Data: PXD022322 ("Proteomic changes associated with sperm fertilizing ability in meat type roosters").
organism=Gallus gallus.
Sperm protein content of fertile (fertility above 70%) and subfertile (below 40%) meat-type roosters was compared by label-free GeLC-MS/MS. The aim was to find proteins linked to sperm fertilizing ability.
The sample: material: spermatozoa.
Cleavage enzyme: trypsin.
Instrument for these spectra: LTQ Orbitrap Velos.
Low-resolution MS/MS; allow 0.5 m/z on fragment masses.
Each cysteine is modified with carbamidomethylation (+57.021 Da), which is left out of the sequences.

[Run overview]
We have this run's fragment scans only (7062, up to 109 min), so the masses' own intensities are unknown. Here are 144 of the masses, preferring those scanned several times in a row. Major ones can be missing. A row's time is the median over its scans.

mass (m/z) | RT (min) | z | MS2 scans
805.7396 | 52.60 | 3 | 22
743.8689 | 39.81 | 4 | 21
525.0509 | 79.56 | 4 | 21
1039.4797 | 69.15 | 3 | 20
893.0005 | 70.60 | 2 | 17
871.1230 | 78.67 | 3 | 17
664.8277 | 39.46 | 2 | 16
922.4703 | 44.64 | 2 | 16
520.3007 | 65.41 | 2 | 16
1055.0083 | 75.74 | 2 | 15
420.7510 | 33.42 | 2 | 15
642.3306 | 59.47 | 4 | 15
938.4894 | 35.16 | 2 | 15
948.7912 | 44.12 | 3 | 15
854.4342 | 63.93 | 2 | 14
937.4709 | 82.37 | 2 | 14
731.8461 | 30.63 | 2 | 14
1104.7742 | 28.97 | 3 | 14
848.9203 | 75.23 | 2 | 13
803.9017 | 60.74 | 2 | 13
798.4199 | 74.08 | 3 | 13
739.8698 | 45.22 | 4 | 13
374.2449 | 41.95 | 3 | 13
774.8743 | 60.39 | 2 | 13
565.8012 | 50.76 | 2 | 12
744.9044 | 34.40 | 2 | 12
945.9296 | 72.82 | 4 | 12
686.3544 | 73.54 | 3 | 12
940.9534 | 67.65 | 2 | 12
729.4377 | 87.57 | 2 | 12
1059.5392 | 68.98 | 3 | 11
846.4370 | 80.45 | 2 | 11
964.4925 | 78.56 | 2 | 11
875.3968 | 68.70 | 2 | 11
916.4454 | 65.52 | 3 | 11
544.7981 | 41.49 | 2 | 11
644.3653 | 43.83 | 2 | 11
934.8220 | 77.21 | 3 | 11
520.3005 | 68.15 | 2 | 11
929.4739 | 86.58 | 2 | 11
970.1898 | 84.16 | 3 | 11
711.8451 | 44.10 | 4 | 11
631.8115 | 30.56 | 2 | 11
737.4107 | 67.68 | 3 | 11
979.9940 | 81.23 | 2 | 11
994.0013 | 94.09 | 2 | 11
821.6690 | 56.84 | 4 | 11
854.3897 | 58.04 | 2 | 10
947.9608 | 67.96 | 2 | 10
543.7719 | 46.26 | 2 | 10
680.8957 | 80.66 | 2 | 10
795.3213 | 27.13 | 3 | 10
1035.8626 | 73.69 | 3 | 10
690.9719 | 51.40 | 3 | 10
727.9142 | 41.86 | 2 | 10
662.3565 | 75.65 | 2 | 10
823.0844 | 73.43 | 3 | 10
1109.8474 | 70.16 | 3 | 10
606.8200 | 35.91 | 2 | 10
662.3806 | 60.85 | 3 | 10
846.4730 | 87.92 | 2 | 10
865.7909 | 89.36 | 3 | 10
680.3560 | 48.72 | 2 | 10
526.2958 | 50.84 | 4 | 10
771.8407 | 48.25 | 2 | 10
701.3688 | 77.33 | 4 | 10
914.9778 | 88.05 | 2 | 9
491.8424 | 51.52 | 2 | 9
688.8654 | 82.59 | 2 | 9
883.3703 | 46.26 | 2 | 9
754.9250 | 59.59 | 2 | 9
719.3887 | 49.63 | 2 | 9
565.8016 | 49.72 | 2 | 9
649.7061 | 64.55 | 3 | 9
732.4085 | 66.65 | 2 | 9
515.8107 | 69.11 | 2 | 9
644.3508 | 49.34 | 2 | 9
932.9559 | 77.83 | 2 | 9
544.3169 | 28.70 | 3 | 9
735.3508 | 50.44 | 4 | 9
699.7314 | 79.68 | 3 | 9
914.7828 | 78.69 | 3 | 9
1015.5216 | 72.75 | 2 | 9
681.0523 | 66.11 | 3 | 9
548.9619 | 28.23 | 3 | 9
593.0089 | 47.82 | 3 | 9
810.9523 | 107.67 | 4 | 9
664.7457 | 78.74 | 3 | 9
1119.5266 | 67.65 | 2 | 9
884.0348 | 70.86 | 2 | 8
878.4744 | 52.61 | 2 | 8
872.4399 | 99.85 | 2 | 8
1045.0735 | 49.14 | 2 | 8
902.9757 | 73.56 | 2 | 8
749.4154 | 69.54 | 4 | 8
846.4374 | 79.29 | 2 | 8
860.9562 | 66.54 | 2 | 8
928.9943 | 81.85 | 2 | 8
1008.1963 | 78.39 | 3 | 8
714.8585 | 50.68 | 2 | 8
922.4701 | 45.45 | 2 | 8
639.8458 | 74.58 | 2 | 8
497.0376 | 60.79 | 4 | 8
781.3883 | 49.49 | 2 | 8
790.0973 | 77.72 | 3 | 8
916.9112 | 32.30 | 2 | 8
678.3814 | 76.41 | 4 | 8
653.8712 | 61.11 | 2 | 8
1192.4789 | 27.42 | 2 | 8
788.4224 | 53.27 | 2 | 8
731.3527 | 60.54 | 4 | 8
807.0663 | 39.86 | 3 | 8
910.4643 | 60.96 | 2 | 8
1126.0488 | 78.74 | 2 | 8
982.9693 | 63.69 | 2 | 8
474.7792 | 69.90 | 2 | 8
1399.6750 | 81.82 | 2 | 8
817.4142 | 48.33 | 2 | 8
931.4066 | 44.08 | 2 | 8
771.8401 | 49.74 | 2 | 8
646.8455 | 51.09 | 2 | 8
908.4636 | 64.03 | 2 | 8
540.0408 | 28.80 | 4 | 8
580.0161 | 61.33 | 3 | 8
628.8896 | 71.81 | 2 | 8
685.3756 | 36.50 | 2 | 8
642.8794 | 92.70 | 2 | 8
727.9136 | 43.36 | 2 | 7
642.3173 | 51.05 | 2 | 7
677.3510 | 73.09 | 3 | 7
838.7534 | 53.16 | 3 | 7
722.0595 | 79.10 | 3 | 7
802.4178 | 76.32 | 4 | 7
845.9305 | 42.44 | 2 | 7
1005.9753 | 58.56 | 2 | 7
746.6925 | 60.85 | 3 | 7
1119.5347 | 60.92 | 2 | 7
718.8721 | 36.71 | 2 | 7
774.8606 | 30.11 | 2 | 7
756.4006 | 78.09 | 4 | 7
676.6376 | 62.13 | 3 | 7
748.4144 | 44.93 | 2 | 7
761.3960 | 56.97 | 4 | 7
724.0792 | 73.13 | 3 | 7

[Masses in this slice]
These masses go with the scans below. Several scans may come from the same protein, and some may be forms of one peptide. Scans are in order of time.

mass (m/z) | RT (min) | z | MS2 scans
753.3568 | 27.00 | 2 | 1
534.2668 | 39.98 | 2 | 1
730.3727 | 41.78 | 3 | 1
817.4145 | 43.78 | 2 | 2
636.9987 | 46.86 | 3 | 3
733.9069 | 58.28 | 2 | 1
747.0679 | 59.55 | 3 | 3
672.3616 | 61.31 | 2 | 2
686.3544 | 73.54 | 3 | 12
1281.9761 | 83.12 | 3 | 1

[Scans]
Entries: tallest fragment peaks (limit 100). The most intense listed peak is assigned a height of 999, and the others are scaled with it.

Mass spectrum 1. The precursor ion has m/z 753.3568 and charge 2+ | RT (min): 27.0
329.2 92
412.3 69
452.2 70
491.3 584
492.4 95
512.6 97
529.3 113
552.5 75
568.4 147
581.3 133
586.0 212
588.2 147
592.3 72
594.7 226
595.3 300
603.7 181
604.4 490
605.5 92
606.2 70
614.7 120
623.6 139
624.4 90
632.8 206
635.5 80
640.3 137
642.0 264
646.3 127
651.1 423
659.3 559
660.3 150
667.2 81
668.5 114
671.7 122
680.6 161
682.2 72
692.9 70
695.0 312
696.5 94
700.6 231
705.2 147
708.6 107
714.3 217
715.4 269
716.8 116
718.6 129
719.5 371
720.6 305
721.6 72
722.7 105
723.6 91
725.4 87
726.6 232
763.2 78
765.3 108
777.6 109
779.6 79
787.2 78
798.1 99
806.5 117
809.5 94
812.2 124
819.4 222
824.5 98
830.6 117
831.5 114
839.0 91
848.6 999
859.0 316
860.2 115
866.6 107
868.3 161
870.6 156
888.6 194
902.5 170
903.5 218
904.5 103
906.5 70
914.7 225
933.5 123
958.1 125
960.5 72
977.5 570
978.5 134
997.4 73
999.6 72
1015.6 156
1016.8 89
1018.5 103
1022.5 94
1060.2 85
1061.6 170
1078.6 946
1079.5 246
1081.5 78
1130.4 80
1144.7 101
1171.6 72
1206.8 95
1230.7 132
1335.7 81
Rank 1: VAEQTEEDINTTR - high, 99%
Peak assignments: 491.3 is y4; 492.4 is y4 13C; 529.3 is b5; 604.4 is y5; 605.5 is y5 13C; 640.3 is b6-18; 659.3 is y11-18(2+); 668.5 is y11(2+); 695.0 is y12-18(2+); 719.5 is y6; 848.6 is y7; 902.5 is b8; 960.5 is y8-17; 977.5 is y8; 978.5 is y8 13C; 997.4 is b9-18; 1015.6 is b9; 1016.8 is b9 13C; 1078.6 is y9; 1079.5 is y9 13C; 1230.7 is b11; 1335.7 is y11

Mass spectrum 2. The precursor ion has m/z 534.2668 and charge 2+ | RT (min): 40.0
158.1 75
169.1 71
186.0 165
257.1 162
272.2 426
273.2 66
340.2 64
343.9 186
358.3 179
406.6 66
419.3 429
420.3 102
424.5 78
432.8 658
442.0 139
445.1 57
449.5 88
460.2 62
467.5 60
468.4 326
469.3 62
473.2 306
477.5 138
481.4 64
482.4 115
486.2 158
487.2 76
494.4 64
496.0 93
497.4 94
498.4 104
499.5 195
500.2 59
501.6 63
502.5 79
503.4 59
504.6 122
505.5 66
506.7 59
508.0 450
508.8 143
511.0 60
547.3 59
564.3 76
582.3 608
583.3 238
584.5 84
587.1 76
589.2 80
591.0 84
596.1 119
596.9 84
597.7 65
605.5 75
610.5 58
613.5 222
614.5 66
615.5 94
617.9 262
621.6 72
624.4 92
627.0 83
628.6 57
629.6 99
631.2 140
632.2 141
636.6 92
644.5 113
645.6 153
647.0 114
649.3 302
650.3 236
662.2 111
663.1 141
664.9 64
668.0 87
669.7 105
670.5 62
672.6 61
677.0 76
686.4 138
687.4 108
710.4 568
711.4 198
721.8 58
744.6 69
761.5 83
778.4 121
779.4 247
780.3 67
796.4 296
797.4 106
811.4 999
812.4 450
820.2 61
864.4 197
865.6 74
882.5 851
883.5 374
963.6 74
Rank 1: NAATQYFPR - high, 99%
Peak assignments: 169.1 is b2-17; 186.0 is b2; 257.1 is b3; 272.2 is y2; 340.2 is b4-18; 358.3 is b4; 419.3 is y3; 420.3 is y3 13C; 442.0 is y7(2+); 477.5 is y8(2+); 486.2 is b5; 564.3 is y4-18; 582.3 is y4; 583.3 is y4 13C; 649.3 is b6; 710.4 is y5; 711.4 is y5 13C; 778.4 is b7-18; 779.4 is b7-17; 780.3 is b7-17 13C; 796.4 is b7; 797.4 is b7 13C; 811.4 is y6; 812.4 is y6 13C; 864.4 is y7-18; 865.6 is y7-18 13C; 882.5 is y7; 883.5 is y7 13C

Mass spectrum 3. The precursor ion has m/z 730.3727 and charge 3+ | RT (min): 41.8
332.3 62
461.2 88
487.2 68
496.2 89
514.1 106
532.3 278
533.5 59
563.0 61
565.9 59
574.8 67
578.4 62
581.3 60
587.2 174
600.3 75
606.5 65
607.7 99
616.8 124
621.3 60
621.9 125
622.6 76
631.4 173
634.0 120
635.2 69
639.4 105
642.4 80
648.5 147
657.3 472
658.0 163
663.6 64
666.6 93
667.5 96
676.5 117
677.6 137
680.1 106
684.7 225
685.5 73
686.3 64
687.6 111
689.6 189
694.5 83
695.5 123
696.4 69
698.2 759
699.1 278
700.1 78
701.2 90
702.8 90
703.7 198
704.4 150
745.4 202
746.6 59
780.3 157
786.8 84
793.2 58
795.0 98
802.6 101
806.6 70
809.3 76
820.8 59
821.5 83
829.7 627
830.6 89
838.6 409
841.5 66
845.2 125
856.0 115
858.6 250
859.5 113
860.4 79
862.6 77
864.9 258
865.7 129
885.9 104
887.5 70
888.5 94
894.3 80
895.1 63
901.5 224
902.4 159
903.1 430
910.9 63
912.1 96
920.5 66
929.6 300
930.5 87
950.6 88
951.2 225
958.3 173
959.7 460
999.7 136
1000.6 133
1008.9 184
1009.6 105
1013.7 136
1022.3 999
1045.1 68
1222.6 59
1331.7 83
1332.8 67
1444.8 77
Rank 1: ATVLESEGTRESAINVAEGQK - high, 99%
Peak assignments: 332.3 is y3; 461.2 is y4; 532.3 is y5; 578.4 is b11-18(2+); 587.2 is b11(2+); 621.9 is b12-18(2+); 631.4 is y6; 657.3 is b13-18(2+); 666.6 is b13(2+); 745.4 is y7; 746.6 is y7 13C; 795.0 is y15(2+); 829.7 is b16(2+); 838.6 is y16(2+); 841.5 is y8-17; 856.0 is b17-18(2+); 858.6 is y8; 859.5 is y8 13C; 864.9 is b17(2+); 888.5 is b9; 903.1 is y17(2+); 920.5 is b18-18(2+); 929.6 is y9 or b18(2+); 958.3 is b19(2+); 959.7 is y18(2+); 1022.3 is b20(2+); 1331.7 is b13; 1332.8 is b13 13C; 1444.8 is b14

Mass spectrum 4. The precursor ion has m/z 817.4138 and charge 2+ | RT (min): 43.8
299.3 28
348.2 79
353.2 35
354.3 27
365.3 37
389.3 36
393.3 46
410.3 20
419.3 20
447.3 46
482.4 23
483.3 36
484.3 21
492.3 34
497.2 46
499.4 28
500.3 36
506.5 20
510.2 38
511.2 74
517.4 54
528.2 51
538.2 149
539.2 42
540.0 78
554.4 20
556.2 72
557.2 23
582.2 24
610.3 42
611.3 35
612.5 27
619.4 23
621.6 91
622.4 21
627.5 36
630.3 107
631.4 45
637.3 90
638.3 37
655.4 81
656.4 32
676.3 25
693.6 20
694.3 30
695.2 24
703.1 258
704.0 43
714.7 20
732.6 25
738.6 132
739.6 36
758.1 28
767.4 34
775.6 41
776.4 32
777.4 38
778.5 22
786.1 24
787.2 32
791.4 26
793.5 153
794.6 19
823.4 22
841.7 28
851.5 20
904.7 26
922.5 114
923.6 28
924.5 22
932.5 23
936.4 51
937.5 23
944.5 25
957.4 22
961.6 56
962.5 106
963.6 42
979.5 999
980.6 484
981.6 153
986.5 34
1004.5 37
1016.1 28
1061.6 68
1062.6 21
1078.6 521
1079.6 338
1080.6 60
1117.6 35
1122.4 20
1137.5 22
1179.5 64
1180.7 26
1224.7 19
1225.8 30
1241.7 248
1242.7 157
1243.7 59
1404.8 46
Rank 1: TGAYYVGEYLQNKK - high, 99%
Peak assignments: 389.3 is y3; 393.3 is b4; 500.3 is y4-17; 517.4 is y4; 528.2 is a5; 538.2 is b5-18; 539.2 is b5-18 13C; 556.2 is b5; 557.2 is b5 13C; 621.6 is y10(2+); 630.3 is y5; 631.4 is y5 13C; 637.3 is b6-18; 655.4 is b6; 656.4 is b6 13C; 694.3 is b7-18; 703.1 is y11(2+); 738.6 is y12(2+); 793.5 is y6; 794.6 is y6 13C; 823.4 is b8-18; 922.5 is y7; 923.6 is y7 13C; 961.6 is y8-18; 962.5 is y8-17; 963.6 is y8-17 13C; 979.5 is y8; 980.6 is y8 13C; 986.5 is b9-18; 1004.5 is b9; 1061.6 is y9-17; 1062.6 is y9-17 13C; 1078.6 is y9; 1079.6 is y9 13C; 1117.6 is b10; 1224.7 is y10-17; 1241.7 is y10; 1242.7 is y10 13C; 1404.8 is y11

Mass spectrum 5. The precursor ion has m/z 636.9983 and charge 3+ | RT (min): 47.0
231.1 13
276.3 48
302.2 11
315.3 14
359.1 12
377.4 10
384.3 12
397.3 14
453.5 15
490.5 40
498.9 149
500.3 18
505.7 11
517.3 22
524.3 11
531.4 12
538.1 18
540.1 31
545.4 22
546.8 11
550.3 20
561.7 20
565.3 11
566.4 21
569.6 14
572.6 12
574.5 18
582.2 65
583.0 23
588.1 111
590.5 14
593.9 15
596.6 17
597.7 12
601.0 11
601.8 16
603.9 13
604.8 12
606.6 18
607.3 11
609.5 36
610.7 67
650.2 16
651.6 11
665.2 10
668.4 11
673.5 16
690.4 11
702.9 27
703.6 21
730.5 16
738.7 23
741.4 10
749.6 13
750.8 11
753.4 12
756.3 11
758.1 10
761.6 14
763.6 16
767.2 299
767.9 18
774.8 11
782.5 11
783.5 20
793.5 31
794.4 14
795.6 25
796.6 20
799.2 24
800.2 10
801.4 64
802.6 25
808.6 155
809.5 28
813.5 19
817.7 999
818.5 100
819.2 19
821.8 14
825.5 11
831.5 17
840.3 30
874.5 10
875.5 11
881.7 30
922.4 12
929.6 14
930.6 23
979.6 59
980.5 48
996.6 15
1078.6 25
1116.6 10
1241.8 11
Compared with scan 4, the neutral mass is about 275.16 Da heavier. Shared peaks include scan 4's y4, y6, y8, y9, y11(2+) and y12(2+). Moved by the same mass: scan 4's b6 to 930.6 (b8 here).
Rank 1: FKTGAYYVGEYLQNKK - high, 99%
Peak assignments: 276.3 is b2; 490.5 is y8(2+); 517.3 is y4; 588.1 is y15(3+); 702.9 is y11(2+); 738.7 is y12(2+); 767.2 is y13(2+); 793.5 is y6; 794.4 is y6 13C; 808.6 is y14-18(2+); 817.7 is y14(2+); 881.7 is y15(2+); 930.6 is b8; 979.6 is y8; 1078.6 is y9

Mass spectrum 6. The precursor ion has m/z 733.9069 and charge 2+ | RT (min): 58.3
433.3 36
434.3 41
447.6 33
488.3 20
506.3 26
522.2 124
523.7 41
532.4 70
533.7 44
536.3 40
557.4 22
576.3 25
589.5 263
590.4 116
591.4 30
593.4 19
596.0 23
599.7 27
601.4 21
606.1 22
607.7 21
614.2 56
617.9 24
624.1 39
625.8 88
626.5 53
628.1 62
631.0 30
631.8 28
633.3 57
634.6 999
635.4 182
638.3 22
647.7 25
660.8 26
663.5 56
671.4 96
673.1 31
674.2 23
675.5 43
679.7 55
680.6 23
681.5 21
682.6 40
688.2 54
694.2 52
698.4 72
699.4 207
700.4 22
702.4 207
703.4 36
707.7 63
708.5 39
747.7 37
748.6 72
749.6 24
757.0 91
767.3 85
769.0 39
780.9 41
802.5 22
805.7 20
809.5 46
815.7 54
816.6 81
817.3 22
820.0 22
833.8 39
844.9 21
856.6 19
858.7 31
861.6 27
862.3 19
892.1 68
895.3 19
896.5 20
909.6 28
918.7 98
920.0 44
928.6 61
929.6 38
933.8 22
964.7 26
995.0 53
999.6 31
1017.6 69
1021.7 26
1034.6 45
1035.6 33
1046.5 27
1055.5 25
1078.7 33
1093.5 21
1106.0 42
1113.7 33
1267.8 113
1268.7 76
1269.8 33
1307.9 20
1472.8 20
Rank 1: QAPGNALLLGVGGSGR - high, 99%
Peak assignments: 433.3 is y5; 522.2 is b6-17; 532.4 is y6; 589.5 is y7; 590.4 is y7 13C; 634.6 is y14(2+); 702.4 is y8; 703.4 is y8 13C; 861.6 is b9-17; 928.6 is y10; 929.6 is y10 13C; 999.6 is y11; 1034.6 is b11; 1035.6 is b11 13C; 1113.7 is y12; 1267.8 is y14; 1268.7 is y14 13C

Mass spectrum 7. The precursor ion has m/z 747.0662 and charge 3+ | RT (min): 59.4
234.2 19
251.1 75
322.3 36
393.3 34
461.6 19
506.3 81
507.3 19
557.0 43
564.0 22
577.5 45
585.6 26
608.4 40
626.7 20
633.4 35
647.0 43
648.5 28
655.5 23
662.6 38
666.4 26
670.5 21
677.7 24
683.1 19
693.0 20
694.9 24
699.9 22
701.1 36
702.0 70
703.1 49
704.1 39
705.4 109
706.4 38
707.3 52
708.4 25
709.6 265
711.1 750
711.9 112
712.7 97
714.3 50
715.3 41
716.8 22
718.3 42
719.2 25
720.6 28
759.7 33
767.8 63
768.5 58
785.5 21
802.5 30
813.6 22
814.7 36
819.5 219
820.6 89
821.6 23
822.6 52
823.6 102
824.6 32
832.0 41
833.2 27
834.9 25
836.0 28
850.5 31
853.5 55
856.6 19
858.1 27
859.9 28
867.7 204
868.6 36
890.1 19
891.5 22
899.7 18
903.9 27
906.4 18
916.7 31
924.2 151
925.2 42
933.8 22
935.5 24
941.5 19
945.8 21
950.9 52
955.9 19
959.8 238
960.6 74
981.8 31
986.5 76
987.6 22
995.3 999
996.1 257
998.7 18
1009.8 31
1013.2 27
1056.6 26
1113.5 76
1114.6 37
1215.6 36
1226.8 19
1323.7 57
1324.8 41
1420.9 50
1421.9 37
Rank 1: IHAALAQNPPIGSFDVFKEGK - high, 99%
Peak assignments: 251.1 is b2; 322.3 is b3; 393.3 is b4; 506.3 is b5; 507.3 is b5 13C; 564.0 is b11(2+); 577.5 is b6; 608.4 is y5; 705.4 is b7; 706.4 is b7 13C; 707.3 is y6; 708.4 is y6 13C; 709.6 is b14(2+) or y20(3+); 711.1 is y13(2+); 819.5 is b8; 820.6 is b8 13C; 822.6 is y7; 832.0 is y15(2+); 867.7 is y16(2+); 924.2 is y17(2+); 959.8 is y18(2+); 995.3 is y19(2+); 1056.6 is y9; 1113.5 is y10; 1114.6 is y10 13C; 1323.7 is y12; 1324.8 is y12 13C

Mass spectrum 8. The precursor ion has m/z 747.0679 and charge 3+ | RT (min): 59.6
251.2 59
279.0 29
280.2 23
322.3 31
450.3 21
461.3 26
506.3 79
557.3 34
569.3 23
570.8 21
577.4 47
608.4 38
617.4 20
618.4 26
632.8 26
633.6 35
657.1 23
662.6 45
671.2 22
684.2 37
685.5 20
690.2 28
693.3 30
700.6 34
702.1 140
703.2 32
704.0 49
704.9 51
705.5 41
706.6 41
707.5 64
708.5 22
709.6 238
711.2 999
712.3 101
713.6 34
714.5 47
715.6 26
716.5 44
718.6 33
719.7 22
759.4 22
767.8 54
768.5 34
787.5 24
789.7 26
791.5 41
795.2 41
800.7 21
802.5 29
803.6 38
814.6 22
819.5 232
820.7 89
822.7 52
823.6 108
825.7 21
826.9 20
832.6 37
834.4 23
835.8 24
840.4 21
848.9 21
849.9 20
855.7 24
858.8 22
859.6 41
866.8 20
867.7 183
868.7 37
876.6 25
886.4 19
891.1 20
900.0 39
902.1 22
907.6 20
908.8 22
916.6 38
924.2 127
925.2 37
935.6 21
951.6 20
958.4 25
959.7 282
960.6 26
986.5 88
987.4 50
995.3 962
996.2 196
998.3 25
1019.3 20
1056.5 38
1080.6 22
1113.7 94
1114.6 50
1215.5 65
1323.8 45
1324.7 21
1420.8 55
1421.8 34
Same precursor as scan 7 and at about the same time. Recurring here: scan 7's y9, y10, y12, y13(2+), y16(2+), y17(2+), y18(2+) and y19(2+).
Rank 1: IHAALAQNPPIGSFDVFKEGK - high, 99%
Peak assignments: 251.2 is b2; 322.3 is b3; 461.3 is y4; 506.3 is b5; 577.4 is b6; 608.4 is y5; 702.1 is y13-18(2+); 705.5 is b7; 707.5 is y6; 708.5 is y6 13C; 709.6 is b14(2+); 711.2 is y13(2+); 819.5 is b8; 820.7 is b8 13C; 867.7 is y16(2+); 916.6 is b9; 924.2 is y17(2+); 959.7 is y18(2+); 986.5 is y19-18(2+) or y19-17(2+); 995.3 is y19(2+); 1056.5 is y9; 1113.7 is y10; 1114.6 is y10 13C; 1323.8 is y12; 1324.7 is y12 13C; 1420.8 is y13; 1421.8 is y13 13C

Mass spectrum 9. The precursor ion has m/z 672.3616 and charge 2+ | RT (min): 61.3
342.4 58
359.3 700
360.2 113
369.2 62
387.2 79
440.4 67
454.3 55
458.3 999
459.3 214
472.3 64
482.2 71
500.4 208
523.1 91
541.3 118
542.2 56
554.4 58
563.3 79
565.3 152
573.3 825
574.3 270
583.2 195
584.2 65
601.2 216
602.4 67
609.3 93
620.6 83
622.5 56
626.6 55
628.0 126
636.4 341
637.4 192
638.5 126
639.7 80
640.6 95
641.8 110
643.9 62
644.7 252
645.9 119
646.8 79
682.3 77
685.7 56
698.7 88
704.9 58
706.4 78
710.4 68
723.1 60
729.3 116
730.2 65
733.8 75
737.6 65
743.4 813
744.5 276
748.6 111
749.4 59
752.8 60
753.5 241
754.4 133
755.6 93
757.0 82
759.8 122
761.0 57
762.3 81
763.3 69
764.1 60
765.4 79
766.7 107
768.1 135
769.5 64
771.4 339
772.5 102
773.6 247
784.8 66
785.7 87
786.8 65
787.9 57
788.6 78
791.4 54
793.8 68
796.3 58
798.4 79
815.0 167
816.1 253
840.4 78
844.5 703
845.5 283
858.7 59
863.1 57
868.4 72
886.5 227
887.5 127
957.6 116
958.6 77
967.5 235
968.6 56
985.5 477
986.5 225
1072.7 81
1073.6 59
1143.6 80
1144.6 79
Rank 1: SLADLTAVDVPSR - high, 99%
Peak assignments: 359.3 is y3; 360.2 is y3 13C; 369.2 is b4-18; 387.2 is b4; 458.3 is y4; 459.3 is y4 13C; 472.3 is a5; 500.4 is b5; 573.3 is y5; 574.3 is y5 13C; 583.2 is b6-18; 584.2 is b6-18 13C; 601.2 is b6; 602.4 is b6 13C; 743.4 is y7; 744.5 is y7 13C; 753.5 is b8-18; 754.4 is b8-18 13C; 771.4 is b8; 772.5 is b8 13C; 844.5 is y8; 845.5 is y8 13C; 868.4 is b9-18; 886.5 is b9; 887.5 is b9 13C; 957.6 is y9; 958.6 is y9 13C; 967.5 is b10-18; 968.6 is b10-18 13C; 985.5 is b10; 986.5 is b10 13C; 1072.7 is y10; 1073.6 is y10 13C; 1143.6 is y11

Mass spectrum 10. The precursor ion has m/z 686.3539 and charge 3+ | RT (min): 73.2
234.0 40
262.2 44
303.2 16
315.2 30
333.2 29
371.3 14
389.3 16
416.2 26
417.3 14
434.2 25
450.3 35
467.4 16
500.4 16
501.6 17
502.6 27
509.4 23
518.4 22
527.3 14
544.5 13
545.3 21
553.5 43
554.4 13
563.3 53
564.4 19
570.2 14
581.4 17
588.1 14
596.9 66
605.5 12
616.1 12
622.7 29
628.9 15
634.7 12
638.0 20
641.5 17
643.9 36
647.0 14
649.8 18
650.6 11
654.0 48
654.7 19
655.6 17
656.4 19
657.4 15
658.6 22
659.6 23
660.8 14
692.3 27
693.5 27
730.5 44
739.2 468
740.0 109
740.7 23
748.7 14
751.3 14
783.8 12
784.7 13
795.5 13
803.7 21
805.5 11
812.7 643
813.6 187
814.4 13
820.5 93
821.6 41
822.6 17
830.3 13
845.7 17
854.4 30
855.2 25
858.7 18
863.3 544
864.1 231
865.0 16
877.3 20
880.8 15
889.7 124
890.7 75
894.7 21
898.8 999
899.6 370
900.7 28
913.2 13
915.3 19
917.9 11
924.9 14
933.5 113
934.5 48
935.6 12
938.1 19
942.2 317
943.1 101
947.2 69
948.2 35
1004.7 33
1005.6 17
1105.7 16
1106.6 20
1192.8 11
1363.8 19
Rank 1: TCIGVTTVLSM[Oxidation]TTLMIGSR - very low, 20%; alternatively TCIGVTTVLSMTTLM[Oxidation]IGSR - very low, 5%; alternatively another sequence or form - medium, 75%
These differ only in where the modification sits.
Peak assignments, taking the likeliest candidate: 234.0 is a2; 545.3 is y5-18; 563.3 is y5; 564.4 is y5 13C; 654.0 is y12-18(2+); 739.2 is b14-18(2+); 889.7 is b17-18(2+) or y17-18(2+); 898.8 is y17(2+) or b17(2+); 933.5 is b18-18(2+) or b18-17(2+); 942.2 is b18(2+)

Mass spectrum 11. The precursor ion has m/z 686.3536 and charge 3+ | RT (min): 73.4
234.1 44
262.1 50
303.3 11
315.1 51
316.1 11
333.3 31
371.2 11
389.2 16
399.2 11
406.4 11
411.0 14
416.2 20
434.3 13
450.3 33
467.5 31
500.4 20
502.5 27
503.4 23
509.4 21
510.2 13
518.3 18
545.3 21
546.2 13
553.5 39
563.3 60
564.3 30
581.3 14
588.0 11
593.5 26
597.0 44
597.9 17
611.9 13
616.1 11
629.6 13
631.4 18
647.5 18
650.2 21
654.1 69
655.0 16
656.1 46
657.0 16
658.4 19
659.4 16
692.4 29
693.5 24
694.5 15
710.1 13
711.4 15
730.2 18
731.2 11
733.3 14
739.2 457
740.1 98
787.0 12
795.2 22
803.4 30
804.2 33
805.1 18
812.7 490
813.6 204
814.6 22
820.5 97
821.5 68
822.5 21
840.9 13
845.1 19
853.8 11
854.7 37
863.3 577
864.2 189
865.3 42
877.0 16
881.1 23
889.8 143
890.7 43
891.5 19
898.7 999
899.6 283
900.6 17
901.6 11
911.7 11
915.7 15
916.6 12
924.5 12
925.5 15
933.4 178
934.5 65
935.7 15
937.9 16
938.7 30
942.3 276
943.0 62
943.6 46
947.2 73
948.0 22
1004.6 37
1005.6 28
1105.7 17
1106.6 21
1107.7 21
Rank 1: TCIGVTTVLSM[Oxidation]TTLMIGSR - very low, 35%; alternatively another sequence or form - medium, 65%
Peak assignments: 234.1 is a2; 545.3 is y5-18; 563.3 is y5; 739.2 is b14-18(2+); 898.7 is y17(2+) or b17(2+); 933.4 is b18-18(2+) or b18-17(2+); 942.3 is b18(2+)

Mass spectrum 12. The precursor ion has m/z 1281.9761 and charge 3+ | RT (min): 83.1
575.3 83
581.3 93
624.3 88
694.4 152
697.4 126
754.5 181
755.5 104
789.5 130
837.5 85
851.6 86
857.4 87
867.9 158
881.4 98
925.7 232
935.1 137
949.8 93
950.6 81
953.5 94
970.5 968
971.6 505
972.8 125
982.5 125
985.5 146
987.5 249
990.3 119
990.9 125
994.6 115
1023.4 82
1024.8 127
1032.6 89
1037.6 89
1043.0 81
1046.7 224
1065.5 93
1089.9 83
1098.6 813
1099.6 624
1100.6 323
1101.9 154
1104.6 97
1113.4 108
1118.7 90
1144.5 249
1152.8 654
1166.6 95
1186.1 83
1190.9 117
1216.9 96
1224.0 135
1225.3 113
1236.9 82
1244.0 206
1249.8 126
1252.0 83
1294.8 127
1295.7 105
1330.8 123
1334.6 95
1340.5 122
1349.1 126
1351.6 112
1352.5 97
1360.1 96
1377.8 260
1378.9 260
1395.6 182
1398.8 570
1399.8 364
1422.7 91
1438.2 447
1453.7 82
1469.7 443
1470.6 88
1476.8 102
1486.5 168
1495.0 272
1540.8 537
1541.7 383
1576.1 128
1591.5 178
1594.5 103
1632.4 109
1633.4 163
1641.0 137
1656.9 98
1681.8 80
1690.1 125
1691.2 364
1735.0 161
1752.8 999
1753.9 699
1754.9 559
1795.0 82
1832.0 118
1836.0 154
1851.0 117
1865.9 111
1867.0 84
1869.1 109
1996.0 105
Rank 1: LRNELQTDKPVTPLEDELPDAALWNQYLDYQR - high, 99%
Peak assignments: 581.3 is y4; 694.4 is y5; 754.5 is b6; 755.5 is b6 13C; 837.5 is b7-18; 857.4 is y6; 925.7 is b16(2+); 953.5 is b8-17; 970.5 is b8; 971.6 is b8 13C; 985.5 is y7; 990.3 is b17(2+); 1037.6 is b18-18(2+); 1046.7 is b18(2+) or y17-18(2+); 1098.6 is b9; 1099.6 is y8; 1100.6 is y8 13C; 1152.8 is b20(2+); 1224.0 is b22(2+) or b31(3+); 1225.3 is y20(2+); 1294.8 is b11; 1295.7 is b11 13C; 1377.8 is b12-18; 1378.9 is b12-18 13C; 1398.8 is y10; 1399.8 is y10 13C; 1438.2 is y24(2+); 1469.7 is y11; 1470.6 is y11 13C; 1540.8 is y12; 1541.7 is y12 13C; 1576.1 is b27(2+); 1632.4 is b28(2+); 1690.1 is b29(2+); 1735.0 is b15; 1752.8 is y14; 1753.9 is y14 13C; 1832.0 is b16-18; 1865.9 is y15 or y31(2+)

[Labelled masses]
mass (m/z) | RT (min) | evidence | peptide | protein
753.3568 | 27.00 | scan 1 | VAEQTEEDINTTR | DNAH1
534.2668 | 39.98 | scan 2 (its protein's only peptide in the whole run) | NAATQYFPR | WDR63 (rests on one peptide)
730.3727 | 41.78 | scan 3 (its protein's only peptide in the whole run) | ATVLESEGTRESAINVAEGQK | STOML2 (rests on one peptide)
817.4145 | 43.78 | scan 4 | TGAYYVGEYLQNKK | RSPH1
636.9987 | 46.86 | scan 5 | FKTGAYYVGEYLQNKK | RSPH1
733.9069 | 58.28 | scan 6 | QAPGNALLLGVGGSGR | DNAH1
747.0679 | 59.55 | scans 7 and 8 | IHAALAQNPPIGSFDVFKEGK | CCDC170
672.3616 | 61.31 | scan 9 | SLADLTAVDVPSR | NDUFS3
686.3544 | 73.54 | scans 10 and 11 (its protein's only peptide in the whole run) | TCIGVTTVLSM[Oxidation]TTLMIGSR (only a guess) | GABRP, if the peptide is right (rests on one peptide)
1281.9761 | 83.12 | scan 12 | LRNELQTDKPVTPLEDELPDAALWNQYLDYQR | CCDC170

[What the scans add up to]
- Scans 1 and 6: 2 peptides of Dynein axonemal heavy chain 1 (DNAH1, A0A8V1A4F4). These scans cover residues 2535-2550 and 3389-3401 of its 4223 residues.
- Scans 4 and 5: 2 peptides of Radial spoke head 1 homolog (RSPH1, A0A8V0Y3Q6). These scans cover residues 69-84 of its 346 residues.
- Scans 7, 8 and 12: 2 peptides of Sugar phosphate phosphatase (CCDC170, A0A8V0XT60). These scans cover residues 65-96 and 123-143 of its 440 residues.